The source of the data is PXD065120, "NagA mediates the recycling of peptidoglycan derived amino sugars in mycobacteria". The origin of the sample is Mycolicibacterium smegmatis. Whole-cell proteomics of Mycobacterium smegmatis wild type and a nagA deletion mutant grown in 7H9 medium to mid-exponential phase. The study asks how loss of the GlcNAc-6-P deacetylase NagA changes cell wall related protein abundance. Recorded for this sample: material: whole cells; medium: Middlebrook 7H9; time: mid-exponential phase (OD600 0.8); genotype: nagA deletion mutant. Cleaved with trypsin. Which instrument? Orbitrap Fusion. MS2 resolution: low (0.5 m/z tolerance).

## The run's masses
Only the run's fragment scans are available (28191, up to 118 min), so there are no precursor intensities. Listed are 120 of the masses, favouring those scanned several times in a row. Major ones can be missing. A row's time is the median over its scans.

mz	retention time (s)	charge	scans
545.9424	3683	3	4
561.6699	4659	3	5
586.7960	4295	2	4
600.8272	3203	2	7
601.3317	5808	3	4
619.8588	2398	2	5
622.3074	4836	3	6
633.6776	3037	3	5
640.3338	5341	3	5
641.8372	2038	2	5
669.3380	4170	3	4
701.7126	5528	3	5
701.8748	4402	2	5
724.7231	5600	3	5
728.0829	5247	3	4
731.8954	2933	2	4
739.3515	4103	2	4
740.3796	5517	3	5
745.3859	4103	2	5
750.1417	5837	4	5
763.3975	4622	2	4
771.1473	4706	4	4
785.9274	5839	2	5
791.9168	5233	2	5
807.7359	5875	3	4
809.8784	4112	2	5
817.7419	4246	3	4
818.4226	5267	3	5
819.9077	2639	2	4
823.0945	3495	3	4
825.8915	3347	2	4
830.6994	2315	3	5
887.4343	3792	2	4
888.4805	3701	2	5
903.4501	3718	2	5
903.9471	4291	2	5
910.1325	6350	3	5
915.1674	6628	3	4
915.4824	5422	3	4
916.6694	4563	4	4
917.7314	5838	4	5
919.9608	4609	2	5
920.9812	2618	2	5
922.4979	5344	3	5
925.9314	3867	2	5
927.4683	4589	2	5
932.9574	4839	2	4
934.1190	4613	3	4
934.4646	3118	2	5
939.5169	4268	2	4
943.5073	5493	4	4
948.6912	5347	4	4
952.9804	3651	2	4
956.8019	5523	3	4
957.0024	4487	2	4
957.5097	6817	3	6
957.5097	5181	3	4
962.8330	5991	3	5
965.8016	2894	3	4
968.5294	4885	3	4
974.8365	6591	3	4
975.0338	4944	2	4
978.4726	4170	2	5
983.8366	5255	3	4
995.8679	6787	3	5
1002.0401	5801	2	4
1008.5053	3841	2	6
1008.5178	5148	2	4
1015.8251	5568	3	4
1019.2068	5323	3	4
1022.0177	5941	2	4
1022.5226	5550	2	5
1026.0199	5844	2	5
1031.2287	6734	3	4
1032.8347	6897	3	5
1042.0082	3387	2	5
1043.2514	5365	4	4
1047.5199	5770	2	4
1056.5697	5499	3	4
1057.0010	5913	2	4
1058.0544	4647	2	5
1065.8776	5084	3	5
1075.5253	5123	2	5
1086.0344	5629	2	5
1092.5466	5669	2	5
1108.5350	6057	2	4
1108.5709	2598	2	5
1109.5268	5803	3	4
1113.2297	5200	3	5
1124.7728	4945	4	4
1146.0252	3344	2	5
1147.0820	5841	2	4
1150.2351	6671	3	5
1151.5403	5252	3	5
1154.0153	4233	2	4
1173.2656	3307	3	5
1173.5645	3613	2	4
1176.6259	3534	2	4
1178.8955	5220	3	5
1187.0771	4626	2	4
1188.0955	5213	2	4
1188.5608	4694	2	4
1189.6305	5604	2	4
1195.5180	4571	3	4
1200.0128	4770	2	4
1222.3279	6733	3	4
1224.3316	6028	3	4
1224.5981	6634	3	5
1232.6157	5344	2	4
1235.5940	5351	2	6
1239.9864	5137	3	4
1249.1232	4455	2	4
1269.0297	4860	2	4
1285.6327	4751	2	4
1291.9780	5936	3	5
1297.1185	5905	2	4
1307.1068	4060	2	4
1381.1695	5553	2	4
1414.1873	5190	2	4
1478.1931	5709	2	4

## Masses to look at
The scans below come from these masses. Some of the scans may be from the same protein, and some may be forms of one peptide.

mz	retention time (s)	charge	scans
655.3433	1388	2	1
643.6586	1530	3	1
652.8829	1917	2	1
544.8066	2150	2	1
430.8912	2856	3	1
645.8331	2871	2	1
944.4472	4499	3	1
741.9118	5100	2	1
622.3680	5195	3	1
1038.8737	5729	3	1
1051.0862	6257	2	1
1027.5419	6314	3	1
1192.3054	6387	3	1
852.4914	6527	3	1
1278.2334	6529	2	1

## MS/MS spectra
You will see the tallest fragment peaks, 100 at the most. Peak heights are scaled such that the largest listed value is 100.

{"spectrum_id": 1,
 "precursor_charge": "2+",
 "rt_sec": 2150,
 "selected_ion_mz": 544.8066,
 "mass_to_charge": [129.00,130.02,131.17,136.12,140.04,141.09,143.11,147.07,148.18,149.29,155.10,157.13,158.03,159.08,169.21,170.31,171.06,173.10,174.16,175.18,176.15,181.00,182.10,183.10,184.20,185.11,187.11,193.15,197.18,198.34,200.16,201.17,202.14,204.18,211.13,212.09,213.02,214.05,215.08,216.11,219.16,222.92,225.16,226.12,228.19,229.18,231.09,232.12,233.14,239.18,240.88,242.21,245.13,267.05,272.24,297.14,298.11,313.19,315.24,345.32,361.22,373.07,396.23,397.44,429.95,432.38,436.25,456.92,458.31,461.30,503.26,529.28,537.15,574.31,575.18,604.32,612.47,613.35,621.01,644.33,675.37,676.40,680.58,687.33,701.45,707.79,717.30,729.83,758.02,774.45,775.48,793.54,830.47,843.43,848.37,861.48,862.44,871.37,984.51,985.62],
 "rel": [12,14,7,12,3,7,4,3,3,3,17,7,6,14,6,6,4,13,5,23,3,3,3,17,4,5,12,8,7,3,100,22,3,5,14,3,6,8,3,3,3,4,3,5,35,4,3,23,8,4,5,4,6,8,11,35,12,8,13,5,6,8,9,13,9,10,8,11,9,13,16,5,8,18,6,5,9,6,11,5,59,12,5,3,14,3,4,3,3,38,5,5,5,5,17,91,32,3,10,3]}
Ranking:
* NLSVTAAAVSR (secure)
Source protein: Mucin (MSMEI_4295, I7GC30)
Explained peaks: a2 (200.16) | y9 (861.48) | y7 (675.37) | y8 (774.45) | b3-H2O (297.14) | b2 (228.19) | y9 M+1 (862.44) | y1 (175.18) | y6 (574.31) | y5 (503.26) | b2-NH3 (211.13) | b3 (315.24) | y7 M+1 (676.40) | y4 (432.38) | b4-H2O (396.23) | y1-H2O (157.13) | y2-NH3 (245.13) | y3 (361.22) | y6 M+1 (575.18) | y8 M+1 (775.48) | y9-H2O (843.43)

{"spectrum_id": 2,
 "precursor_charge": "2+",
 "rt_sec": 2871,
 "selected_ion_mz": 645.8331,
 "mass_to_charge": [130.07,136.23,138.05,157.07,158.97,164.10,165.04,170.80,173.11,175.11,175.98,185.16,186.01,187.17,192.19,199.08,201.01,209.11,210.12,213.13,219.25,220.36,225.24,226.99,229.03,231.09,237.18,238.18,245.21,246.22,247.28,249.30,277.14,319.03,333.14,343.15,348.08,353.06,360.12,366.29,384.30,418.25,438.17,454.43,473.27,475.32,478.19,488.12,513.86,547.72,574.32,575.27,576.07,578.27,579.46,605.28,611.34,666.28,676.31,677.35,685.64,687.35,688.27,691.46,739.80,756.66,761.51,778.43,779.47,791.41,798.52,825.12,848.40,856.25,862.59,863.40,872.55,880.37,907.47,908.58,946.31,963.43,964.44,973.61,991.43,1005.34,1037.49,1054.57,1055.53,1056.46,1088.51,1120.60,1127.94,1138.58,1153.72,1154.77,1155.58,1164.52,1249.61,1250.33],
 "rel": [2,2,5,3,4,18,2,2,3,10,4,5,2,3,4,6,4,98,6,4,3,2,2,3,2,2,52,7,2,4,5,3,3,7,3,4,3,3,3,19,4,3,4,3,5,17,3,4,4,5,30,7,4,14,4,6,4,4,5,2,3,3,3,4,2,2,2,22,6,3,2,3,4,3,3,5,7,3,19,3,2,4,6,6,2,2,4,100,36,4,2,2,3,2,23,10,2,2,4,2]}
Ranking:
* HVFESLAFNAR (secure)
Source protein: Imidazoleglycerol-phosphate dehydratase (hisB, A0QX83)
Explained peaks: y9 (1054.57) | a2 (209.11) | b2 (237.18) | y9 M+1 (1055.53) | y10 (1153.72) | y7 (778.43) | b3-H2O (366.29) | y8 (907.47) | y5 (578.27) | y1 (175.11) | y10 M+1 (1154.77) | y7 M+1 (779.47) | y2 (246.22) | y9-NH3 (1037.49) | y3-NH3 (343.15) | y6 (691.46) | b3 (384.30) | y5 M+1 (579.46) | y8 M+1 (908.58) | y3 (360.12)

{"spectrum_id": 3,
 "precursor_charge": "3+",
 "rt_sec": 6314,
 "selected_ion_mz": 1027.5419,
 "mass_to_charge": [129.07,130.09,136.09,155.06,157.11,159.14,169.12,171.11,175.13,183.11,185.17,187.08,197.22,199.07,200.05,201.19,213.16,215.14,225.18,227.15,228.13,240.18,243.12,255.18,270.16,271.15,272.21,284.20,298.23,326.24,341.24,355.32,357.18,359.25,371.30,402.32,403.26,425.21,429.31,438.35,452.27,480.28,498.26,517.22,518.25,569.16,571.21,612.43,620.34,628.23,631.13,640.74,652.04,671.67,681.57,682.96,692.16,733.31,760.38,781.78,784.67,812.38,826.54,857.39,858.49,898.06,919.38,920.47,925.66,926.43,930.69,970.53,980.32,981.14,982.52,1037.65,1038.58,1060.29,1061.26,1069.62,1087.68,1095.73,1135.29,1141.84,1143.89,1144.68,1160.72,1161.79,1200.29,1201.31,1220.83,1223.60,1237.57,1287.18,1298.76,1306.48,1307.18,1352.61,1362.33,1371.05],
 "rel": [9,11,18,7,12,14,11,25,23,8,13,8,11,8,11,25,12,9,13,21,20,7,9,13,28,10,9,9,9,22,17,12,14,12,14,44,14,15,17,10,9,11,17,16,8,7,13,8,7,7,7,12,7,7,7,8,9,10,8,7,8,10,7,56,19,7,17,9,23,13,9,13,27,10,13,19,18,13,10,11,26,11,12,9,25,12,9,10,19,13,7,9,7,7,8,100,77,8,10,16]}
Ranking:
* LGVAEPDLLVDVSRLDLDQISVTDDGAVR (secure)
Source protein: Oxidoreductase, molybdopterin-binding subunit (MSMEG_0685, A0QQA5)
Explained peaks: y24++ (1306.48) | y4 (402.32) | b3 (270.16) | y18++ (980.32) | y21++ (1143.89) | b2 (171.11) | y1 (175.13) | y22++ (1200.29) | y19++ (1037.65) | b4 (341.24) | y9 (919.38) | y5 (517.22) | y4 M+1 (403.26) | y1-H2O (157.11) | y7 (733.31) | b5-H2O (452.27) | y17++ (930.69) | y11 (1160.72) | y9 M+1 (920.47)

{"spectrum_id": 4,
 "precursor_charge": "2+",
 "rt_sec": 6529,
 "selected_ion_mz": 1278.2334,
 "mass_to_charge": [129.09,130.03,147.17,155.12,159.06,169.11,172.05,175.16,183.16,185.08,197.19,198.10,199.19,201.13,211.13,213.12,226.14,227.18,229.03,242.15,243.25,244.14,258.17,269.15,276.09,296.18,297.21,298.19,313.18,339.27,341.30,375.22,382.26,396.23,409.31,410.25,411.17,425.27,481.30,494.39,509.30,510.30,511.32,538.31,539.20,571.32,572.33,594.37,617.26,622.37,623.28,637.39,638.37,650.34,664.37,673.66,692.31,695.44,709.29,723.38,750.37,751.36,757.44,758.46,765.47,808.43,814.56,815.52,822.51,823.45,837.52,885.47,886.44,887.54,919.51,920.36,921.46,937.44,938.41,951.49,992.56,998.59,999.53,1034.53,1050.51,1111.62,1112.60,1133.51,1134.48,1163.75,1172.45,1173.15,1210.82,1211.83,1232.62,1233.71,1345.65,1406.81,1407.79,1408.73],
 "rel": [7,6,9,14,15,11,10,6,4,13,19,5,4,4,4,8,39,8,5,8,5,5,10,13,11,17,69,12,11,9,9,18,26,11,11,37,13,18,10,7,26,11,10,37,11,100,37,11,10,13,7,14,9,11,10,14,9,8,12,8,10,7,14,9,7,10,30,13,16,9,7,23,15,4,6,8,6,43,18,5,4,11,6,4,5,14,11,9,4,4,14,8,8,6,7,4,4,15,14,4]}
Ranking:
* VLPGAALQGNLDPVVLLAGWPVVEK (secure)
Source protein: Uroporphyrinogen decarboxylase (hemE, A0QW23)
Explained peaks: y5 (571.32) | a5 (410.25) | y5 M+1 (572.33) | y7 (814.56) | b6 (509.30) | y8 (885.47) | y3 (375.22) | y13 (1406.81) | y8 M+1 (886.44) | imm W (159.06) | y6 (757.44) | y10 (1111.62) | y13 M+1 (1407.79) | a2 (185.08) | y7 M+1 (815.52) | b7 (622.37) | y9 (998.59) | b6 M+1 (510.30) | y2 (276.09) | y10 M+1 (1112.60) | a7 (594.37) | a6 (481.30) | b8 (750.37) | y2-H2O (258.17) | a4 (339.27) | y6 M+1 (758.46) | y1 (147.17) | y11 (1210.82) | b2 (213.12) | y1-H2O (129.09) | y9 M+1 (999.53) | b10 (921.46) | y11 M+1 (1211.83) | b14 (1345.65) | b11 (1034.53)

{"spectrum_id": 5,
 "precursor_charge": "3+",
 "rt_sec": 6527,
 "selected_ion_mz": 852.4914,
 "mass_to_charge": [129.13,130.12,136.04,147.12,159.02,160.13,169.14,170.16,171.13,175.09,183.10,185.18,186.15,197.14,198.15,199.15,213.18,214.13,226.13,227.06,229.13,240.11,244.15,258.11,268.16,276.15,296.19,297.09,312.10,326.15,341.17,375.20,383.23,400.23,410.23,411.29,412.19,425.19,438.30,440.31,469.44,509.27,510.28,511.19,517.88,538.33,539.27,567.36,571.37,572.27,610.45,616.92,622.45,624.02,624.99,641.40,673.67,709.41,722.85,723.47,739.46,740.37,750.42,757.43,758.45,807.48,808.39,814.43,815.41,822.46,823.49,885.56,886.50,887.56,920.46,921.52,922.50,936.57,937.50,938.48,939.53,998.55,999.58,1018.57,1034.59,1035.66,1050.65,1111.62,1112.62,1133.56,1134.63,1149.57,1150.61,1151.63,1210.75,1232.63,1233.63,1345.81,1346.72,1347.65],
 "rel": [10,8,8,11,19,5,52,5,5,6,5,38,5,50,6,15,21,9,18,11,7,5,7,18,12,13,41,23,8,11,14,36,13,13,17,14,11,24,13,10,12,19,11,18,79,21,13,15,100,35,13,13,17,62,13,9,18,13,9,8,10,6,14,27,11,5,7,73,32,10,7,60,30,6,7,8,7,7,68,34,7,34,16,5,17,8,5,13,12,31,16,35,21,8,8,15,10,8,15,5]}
The same neutral mass as scan 4, at another charge and at about the same time. Shared peaks include that scan's y3, y5, y6, y7, y8, y9, y10 and y11.
Ranking:
* VLPGAALQGNLDPVVLLAGWPVVEK (secure)
Source protein: Uroporphyrinogen decarboxylase (hemE, A0QW23)
Explained peaks: y5 (571.37) | b11++ (517.88) | y7 (814.43) | b13++ (624.02) | y8 (885.56) | a2 (185.18) | y3 (375.20) | y5 M+1 (572.27) | b12 (1149.57) | y9 (998.55) | y7 M+1 (815.41) | y8 M+1 (886.50) | y6 (757.43) | b2 (213.18) | b12 M+1 (1150.61) | imm W (159.02) | b6 (509.27) | y2-H2O (258.11) | b14++ (673.67) | b7 (622.45) | a5 (410.23) | b11 (1034.59) | y9 M+1 (999.58) | b8 (750.42) | b5 (438.30) | y10 (1111.62) | y2 (276.15) | y6 M+1 (758.45) | y1 (147.12) | y6-H2O (739.46) | y1-H2O (129.13) | b15++ (722.85) | b11 M+1 (1035.66) | y11 (1210.75) | b14 (1345.81) | b10 (921.52) | b9 (807.48) | y20-H2O++ (1050.65)

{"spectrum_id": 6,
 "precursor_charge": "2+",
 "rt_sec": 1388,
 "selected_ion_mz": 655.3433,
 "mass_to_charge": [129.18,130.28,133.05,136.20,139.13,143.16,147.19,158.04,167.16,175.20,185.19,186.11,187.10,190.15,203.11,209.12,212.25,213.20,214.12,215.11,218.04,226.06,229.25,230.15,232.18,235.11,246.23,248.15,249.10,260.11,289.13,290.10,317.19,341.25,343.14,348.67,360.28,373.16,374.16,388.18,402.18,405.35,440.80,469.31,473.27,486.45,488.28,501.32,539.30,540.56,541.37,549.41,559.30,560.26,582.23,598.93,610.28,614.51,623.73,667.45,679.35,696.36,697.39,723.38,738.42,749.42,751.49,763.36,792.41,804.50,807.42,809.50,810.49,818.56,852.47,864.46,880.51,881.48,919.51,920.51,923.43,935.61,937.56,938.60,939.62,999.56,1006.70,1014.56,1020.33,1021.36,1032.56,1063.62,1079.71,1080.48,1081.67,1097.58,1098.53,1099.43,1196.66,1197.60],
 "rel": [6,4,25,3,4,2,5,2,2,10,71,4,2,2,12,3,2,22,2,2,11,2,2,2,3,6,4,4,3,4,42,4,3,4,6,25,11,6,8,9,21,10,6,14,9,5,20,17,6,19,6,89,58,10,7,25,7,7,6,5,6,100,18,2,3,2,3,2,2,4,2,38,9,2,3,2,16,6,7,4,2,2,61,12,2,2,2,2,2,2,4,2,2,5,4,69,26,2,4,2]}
Ranking:
* LVC(cam)GAIHAQNAR (secure)
Source protein: Beta-Ig-H3/fasciclin (MSMEI_5061, I7FJJ8)
Explained peaks: y6 (696.36) | y10++ (549.41) | a2 (185.19) | y10 (1097.58) | y9 (937.56) | y5 (559.30) | y7 (809.50) | y10 M+1 (1098.53) | y6++ (348.67) | y11++ (598.93) | b2 (213.20) | a4 (402.18) | y4 (488.28) | y6 M+1 (697.39) | b5 (501.32) | y8 (880.51) | y9++ (469.31) | y9 M+1 (938.60) | y3 (360.28) | y7++ (405.35) | y5 M+1 (560.26) | y1 (175.20) | a5 (473.27) | y7 M+1 (810.49) | y9-H2O (919.51) | b6 (614.51) | b3 (373.16) | y3-NH3 (343.14) | y8 M+1 (881.48) | y8++ (440.80) | y6-NH3 (679.35) | y10-NH3 (1080.48) | b8-H2O (804.50) | y2 (246.23) | y11 (1196.66) | y10-NH3 M+1 (1081.67) | b7 (751.49) | y7-NH3 (792.41) | y1-NH3 (158.04) | y11 M+1 (1197.60)

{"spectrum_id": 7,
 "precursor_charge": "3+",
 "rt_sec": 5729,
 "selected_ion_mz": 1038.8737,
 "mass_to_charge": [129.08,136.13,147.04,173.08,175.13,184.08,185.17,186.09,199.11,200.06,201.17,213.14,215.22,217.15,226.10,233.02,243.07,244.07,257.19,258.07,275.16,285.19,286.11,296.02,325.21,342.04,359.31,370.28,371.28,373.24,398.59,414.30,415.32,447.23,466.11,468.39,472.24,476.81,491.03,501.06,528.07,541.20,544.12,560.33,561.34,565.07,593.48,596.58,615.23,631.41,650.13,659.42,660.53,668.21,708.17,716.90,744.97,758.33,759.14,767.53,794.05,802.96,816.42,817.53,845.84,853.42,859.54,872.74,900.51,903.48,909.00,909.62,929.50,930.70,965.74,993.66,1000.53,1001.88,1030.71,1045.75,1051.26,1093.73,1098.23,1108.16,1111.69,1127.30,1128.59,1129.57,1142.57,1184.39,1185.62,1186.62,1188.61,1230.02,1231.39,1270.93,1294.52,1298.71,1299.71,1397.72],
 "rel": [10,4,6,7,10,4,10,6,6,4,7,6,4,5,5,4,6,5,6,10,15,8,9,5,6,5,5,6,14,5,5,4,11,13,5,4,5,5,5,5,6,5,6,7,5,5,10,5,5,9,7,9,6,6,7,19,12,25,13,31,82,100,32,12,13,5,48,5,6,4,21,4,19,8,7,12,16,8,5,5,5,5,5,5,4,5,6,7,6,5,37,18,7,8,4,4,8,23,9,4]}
Ranking:
* GDIEIEGHHTVEDTAIVLGQALGQALGDKK (secure)
Source protein: Imidazoleglycerol-phosphate dehydratase (hisB, A0QX83)
Explained peaks: b15++ (802.96) | b15-H2O++ (794.05) | b16++ (859.54) | y12 (1185.62) | y8 (816.42) | b14++ (767.53) | b14-H2O++ (758.33) | y13 (1298.71) | b17++ (909.00) | b13++ (716.90) | y9 (929.50) | y12 M+1 (1186.62) | y10 (1000.53) | y2 (275.16) | y4 (447.23) | y8 M+1 (817.53) | y12++ (593.48) | y1-H2O (129.08) | a3 (258.07) | y6 (631.41) | b12++ (659.42) | y13 M+1 (1299.71) | b3 (286.11) | b11 (1188.61) | y5 (560.33) | b2 (173.08) | y11 (1128.59) | y2-H2O (257.19) | y1 (147.04) | y14 (1397.72)

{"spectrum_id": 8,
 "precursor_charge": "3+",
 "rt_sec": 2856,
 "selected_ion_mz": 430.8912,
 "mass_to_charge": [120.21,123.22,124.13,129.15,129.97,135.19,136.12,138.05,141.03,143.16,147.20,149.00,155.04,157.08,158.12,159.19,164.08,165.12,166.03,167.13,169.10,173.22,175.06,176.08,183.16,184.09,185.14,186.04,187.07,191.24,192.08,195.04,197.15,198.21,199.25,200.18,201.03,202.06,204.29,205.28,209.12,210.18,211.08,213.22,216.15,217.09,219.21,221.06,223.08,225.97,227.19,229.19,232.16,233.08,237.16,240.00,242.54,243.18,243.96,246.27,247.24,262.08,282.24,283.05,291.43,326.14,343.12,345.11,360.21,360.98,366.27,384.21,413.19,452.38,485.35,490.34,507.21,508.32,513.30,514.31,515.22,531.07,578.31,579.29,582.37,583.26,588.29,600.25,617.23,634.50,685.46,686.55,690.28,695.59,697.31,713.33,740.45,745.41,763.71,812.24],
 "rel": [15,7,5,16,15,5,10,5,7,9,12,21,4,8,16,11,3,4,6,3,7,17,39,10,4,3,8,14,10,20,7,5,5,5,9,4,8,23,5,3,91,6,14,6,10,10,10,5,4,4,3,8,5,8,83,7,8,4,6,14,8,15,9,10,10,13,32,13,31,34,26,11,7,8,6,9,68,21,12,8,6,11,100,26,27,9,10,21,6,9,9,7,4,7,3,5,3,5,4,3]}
The same neutral mass as scan 2, in a different charge state and at about the same time. The peaks in common include scan 2's b2, b3, y1, y2, y3 and y5.
Ranking:
* HVFESLAFNAR (secure)
Source protein: Imidazoleglycerol-phosphate dehydratase (hisB, A0QX83)
Explained peaks: y5 (578.31) | a2 (209.12) | b2 (237.16) | y4 (507.21) | y1 (175.06) | y3 (360.21) | y5 M+1 (579.29) | b5 (600.25) | y4 M+1 (508.32) | y1-NH3 (158.12) | imm F (120.21) | y2 (246.27) | b4 (513.30) | b3 (384.21) | y1-H2O (157.08) | y2-NH3 (229.19) | b6 (713.33)

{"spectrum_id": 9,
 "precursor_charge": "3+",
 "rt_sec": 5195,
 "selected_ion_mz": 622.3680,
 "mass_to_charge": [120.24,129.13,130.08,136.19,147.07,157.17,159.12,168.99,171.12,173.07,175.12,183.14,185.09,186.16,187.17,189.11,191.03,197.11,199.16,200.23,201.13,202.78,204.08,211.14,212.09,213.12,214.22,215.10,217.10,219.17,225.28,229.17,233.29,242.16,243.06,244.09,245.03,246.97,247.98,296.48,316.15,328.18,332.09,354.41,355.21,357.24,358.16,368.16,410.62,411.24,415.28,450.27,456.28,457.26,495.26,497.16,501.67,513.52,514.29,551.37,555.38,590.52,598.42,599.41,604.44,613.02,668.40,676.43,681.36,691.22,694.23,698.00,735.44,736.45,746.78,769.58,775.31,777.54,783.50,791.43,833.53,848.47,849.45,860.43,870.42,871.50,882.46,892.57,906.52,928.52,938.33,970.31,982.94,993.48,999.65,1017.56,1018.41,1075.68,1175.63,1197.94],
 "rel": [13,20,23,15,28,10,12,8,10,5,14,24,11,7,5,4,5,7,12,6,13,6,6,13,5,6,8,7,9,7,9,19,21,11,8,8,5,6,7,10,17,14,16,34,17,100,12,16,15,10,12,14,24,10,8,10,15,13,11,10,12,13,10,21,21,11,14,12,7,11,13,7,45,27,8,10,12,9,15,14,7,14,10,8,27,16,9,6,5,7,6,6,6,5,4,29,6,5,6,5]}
Ranking:
* HKVDAAILFSDIVVPLK (secure)
Source protein: Uroporphyrinogen decarboxylase (hemE, A0QW23)
Explained peaks: y3 (357.24) | b7 (735.44) | y9 (1017.56) | y1 (147.07) | b7 M+1 (736.45) | y8 (870.42) | b3++ (183.14) | y4 (456.28) | y1-NH3 (130.08) | b11++ (599.41) | b7++ (368.16) | y8 M+1 (871.50) | y7 (783.50) | y6 (668.40) | b8 (848.47) | y3 M+1 (358.16) | y5 (555.38) | y2-H2O (242.16) | y4 M+1 (457.26) | b5 (551.37) | y9 M+1 (1018.41)

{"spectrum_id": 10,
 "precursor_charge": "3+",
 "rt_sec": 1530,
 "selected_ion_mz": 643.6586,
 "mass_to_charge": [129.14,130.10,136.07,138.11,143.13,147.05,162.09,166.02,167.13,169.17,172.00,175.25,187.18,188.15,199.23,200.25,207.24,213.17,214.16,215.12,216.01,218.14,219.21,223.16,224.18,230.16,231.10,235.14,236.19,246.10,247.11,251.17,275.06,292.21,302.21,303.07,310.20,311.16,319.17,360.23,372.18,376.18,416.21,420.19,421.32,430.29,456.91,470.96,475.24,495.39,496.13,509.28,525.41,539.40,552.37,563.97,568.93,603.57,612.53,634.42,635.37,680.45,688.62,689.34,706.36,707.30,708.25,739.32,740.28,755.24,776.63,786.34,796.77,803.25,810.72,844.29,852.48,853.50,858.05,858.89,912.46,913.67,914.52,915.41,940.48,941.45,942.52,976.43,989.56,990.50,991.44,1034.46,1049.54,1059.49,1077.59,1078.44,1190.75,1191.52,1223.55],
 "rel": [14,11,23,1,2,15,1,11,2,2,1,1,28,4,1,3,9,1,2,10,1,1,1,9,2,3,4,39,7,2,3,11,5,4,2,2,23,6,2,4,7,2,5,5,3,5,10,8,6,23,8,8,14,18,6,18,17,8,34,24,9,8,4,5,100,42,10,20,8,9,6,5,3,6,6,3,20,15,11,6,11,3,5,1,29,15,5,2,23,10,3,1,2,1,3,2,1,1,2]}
Ranking:
* TLYGRDPHHITEAQYK (secure)
Source protein: Imidazoleglycerol-phosphate dehydratase (hisB, A0QX83)
Explained peaks: b6 (706.36) | b6 M+1 (707.30) | y10++ (612.53) | b8 (940.48) | a2 (187.18) | imm Y (136.07) | y8 (989.56) | y2 (310.20) | y8++ (495.39) | y6 (739.32) | y7 (852.48) | y9++ (563.97) | b9++ (539.40) | y1 (147.05) | b8 M+1 (941.45) | y1-H2O (129.14) | y14++ (858.05) | y8 M+1 (990.50) | b2 (215.12) | y6 M+1 (740.28) | y4 (509.28) | b8++ (470.96) | y13++ (776.63) | y15++ (914.52) | b6-NH3 (689.34) | y3-H2O (420.19) | y2-H2O (292.21) | b3-H2O (360.23) | b9 (1077.59) | y10 (1223.55) | b9 M+1 (1078.44)

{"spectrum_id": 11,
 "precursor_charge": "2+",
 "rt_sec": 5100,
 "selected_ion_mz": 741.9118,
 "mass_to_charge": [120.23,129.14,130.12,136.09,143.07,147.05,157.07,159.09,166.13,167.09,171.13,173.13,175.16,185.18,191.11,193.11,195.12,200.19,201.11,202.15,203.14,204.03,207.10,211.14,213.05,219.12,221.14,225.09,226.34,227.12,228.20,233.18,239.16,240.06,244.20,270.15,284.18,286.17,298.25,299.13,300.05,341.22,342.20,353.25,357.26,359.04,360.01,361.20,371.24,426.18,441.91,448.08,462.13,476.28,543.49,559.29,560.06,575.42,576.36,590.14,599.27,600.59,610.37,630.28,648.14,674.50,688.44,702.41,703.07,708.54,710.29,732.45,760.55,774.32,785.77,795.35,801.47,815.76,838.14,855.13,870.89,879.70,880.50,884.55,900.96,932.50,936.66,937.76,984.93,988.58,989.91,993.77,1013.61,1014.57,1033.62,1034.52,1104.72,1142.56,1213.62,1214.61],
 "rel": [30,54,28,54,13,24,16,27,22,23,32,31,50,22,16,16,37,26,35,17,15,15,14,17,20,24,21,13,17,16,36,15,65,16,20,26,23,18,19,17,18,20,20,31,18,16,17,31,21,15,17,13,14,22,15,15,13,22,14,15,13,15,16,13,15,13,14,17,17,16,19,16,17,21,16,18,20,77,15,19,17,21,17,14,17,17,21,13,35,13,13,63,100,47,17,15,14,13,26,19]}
Compared with scan 3, this peptide measures about 1597.79 Da lighter. The peaks in common include that scan's b2, b3, b4 and y1.
Ranking:
* LGVAEPDLLVDVSR (secure)
Source protein: Oxidoreductase, molybdopterin-binding subunit (MSMEG_0685, A0QQA5)
Explained peaks: y9 (1013.61) | y1 (175.16) | y9 M+1 (1014.57) | b2 (171.13) | y3 (361.20) | b3 (270.15) | y11 (1213.62) | y4 (476.28) | y5 (575.42) | b4 (341.22) | y7 (801.47) | y11 M+1 (1214.61) | b8 (795.35) | y1-H2O (157.07) | y6 (688.44) | y10 (1142.56) | a2 (143.07)

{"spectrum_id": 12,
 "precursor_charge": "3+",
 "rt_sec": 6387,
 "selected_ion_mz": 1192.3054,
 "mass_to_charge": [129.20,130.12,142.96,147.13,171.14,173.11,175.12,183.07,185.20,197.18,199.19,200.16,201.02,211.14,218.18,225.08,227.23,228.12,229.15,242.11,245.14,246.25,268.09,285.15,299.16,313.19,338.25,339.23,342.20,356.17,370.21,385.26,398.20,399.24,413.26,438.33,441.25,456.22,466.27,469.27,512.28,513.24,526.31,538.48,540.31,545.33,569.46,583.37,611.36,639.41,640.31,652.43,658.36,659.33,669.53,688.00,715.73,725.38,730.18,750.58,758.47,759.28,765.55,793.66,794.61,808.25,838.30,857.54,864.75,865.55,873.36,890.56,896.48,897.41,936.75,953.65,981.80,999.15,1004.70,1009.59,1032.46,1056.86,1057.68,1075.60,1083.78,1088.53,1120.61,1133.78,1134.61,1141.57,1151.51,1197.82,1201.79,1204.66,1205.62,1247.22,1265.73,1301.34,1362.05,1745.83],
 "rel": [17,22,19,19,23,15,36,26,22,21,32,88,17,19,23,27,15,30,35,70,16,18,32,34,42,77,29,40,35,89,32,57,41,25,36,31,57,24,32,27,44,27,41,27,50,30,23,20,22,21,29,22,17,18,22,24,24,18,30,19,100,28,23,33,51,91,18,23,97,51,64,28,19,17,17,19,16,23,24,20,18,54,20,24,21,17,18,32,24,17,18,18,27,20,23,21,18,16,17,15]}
Ranking:
* AAVAAGAAGHIFNLGHGVLPATDPGIITDAVELVHSL (secure)
Source protein: Uroporphyrinogen decarboxylase (hemE, A0QW23)
Explained peaks: b17++ (758.47) | b19++ (864.75) | b18++ (808.25) | y3 (356.17) | b4 (313.19) | b3 (242.11) | b6 (441.25) | b23++ (1056.86) | b7 (512.28) | a4 or y5++ (285.15) | b25++ (1133.78) | y4++ (228.12) | b9 (640.31) | y3-H2O (338.25) | b11 (890.56) | b22++ (999.15) | a12 (1009.59) | b8 (583.37) | b2 (142.96) | b13 (1151.51) | y33+++ (1088.53)

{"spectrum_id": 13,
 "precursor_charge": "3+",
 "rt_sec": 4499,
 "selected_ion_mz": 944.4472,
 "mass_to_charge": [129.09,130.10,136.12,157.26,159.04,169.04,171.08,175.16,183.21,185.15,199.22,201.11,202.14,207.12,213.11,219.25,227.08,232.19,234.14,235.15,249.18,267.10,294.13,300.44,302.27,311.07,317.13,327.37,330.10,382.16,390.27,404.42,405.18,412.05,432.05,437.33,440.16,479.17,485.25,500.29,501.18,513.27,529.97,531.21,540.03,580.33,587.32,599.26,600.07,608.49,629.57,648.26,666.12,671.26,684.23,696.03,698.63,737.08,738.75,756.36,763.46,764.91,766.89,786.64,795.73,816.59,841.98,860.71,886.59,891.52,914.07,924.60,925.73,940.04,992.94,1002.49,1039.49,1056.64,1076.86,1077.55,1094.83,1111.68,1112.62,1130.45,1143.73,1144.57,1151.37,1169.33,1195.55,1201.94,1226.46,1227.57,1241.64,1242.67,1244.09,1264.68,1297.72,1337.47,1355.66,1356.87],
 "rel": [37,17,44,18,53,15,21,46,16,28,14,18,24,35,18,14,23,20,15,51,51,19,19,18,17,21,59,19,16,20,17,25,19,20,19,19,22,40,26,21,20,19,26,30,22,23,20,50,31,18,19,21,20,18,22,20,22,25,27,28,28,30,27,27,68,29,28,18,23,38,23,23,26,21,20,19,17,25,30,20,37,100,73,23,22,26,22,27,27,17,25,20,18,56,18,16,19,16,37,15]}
Ranking:
* SNDLTIHNTFVPHEDPEESLAFYR (secure)
Source protein: Lyase (MSMEG_0212, A0QNY9)
Explained peaks: y9 (1111.68) | y9 M+1 (1112.62) | y13++ (795.73) | b3 (317.13) | b11 (1242.67) | y1 (175.16) | imm Y (136.12) | y11 (1355.66) | y18++ (1094.83) | b5 (531.21) | y6 (756.36) | y3 (485.25) | y10 (1226.46) | b2 (202.14) | y19++ (1151.37) | y10 M+1 (1227.57) | b5-H2O (513.27) | y20++ (1201.94)

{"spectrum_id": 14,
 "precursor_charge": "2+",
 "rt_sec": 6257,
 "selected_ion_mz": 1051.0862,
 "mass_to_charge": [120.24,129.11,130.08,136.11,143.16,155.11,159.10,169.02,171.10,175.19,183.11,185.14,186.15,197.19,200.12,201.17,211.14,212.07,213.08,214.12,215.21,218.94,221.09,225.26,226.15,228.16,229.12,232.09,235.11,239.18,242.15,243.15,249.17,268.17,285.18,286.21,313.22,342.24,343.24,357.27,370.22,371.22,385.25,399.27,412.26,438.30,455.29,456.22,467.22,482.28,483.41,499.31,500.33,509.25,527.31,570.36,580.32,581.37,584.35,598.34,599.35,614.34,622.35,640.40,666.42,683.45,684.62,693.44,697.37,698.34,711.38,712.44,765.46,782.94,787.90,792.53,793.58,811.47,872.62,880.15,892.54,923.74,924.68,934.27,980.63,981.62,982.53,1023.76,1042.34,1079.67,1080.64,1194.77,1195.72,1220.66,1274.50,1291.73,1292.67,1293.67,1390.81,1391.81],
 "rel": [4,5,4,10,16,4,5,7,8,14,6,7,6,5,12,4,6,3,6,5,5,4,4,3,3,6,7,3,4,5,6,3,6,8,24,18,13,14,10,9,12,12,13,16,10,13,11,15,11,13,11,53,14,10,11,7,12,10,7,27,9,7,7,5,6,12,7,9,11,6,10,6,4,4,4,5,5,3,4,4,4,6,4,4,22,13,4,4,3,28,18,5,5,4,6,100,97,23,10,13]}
Ranking:
* AAGIGLDIVPDVGPVIDNPIR (secure)
Source protein: Uroporphyrinogen decarboxylase (hemE, A0QW23)
Explained peaks: y12 (1291.73) | y12 M+1 (1292.67) | y4 (499.31) | y10 (1079.67) | b7 (598.34) | a4 (285.18) | y9 (980.63) | y10 M+1 (1080.64) | b2 (143.16) | y4 M+1 (500.33) | y1 (175.19) | a5 (342.24) | y9 M+1 (981.62) | b4 (313.22) | y3 (385.25) | y4-NH3 (482.28) | b5 (370.22) | b3 (200.12) | a8 (683.45) | b7-H2O (580.32) | a6 (455.29) | b8 (711.38) | y13 (1390.81) | b8-H2O (693.44) | b7 M+1 (599.35) | a7 (570.36) | y5 (614.34) | b8 M+1 (712.44) | y11 (1194.77) | y11 M+1 (1195.72) | b9-H2O (792.53)

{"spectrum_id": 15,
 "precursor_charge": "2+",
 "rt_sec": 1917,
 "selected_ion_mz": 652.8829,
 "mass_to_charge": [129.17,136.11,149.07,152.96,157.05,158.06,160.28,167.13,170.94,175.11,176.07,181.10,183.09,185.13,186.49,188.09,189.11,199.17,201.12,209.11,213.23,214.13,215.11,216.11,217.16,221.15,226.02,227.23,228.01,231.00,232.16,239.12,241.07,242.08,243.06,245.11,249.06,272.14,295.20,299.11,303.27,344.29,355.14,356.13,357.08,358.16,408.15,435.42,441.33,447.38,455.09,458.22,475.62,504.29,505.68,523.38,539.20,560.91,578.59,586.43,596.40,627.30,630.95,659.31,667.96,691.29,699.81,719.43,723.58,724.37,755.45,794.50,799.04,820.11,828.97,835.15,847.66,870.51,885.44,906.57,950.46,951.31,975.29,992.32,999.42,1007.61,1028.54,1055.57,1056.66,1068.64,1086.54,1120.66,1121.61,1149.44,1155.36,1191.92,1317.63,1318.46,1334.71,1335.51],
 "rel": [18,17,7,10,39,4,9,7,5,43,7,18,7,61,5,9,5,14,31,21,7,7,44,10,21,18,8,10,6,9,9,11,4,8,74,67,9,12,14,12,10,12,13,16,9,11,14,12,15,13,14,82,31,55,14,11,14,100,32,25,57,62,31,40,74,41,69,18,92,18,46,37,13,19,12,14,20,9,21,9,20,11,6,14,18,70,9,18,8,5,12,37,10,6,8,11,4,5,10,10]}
Ranking:
* IALGGVAHKPWR (secure)
Source protein: Oxidoreductase, molybdopterin-binding subunit (MSMEG_0685, A0QQA5)
Explained peaks: y10++ (560.91) | y5 (723.58) | y3 (458.22) | y9 (1007.61) | b2 (185.13) | y11++ (596.40) | y9++ (504.29) | y1 (175.11) | a2 or y1-H2O (157.05) | y10 (1120.66) | y6 (794.50) | y4 (586.43) | y8 (950.46) | b9 (847.66) | b8 (719.43) | y7++ (447.38) | b4 (355.14) | y8 M+1 (951.31) | y10 M+1 (1121.61) | b2-H2O (167.13)

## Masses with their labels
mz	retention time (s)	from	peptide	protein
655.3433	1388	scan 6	LVC(cam)GAIHAQNAR	Beta-Ig-H3/fasciclin (I7FJJ8)
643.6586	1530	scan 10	TLYGRDPHHITEAQYK	hisB
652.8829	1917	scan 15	IALGGVAHKPWR	Oxidoreductase, molybdopterin-binding subunit (A0QQA5)
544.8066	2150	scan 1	NLSVTAAAVSR	Mucin (I7GC30)
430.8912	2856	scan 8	HVFESLAFNAR	hisB
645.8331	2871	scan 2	HVFESLAFNAR	hisB
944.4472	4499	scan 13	SNDLTIHNTFVPHEDPEESLAFYR	Lyase (A0QNY9)
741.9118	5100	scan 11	LGVAEPDLLVDVSR	Oxidoreductase, molybdopterin-binding subunit (A0QQA5)
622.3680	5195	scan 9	HKVDAAILFSDIVVPLK	hemE
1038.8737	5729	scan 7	GDIEIEGHHTVEDTAIVLGQALGQALGDKK	hisB
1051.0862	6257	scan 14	AAGIGLDIVPDVGPVIDNPIR	hemE
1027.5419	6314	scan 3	LGVAEPDLLVDVSRLDLDQISVTDDGAVR	Oxidoreductase, molybdopterin-binding subunit (A0QQA5)
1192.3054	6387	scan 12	AAVAAGAAGHIFNLGHGVLPATDPGIITDAVELVHSL	hemE
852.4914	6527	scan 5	VLPGAALQGNLDPVVLLAGWPVVEK	hemE
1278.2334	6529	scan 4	VLPGAALQGNLDPVVLLAGWPVVEK	hemE

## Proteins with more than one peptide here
- Scans 2, 7, 8 and 10: 3 peptides of Imidazoleglycerol-phosphate dehydratase (hisB, A0QX83). These scans cover residues 62-91, 148-158 and 165-180 of its 206 residues.
- Scans 3, 11 and 15: 3 peptides of Oxidoreductase, molybdopterin-binding subunit (MSMEG_0685, A0QQA5). These scans cover residues 40-68 and 261-272 of its 331 residues.
- Scans 4, 5, 9, 12 and 14: 4 peptides of Uroporphyrinogen decarboxylase (hemE, A0QW23). These scans cover residues 69-106, 282-306 and 317-353 of its 353 residues.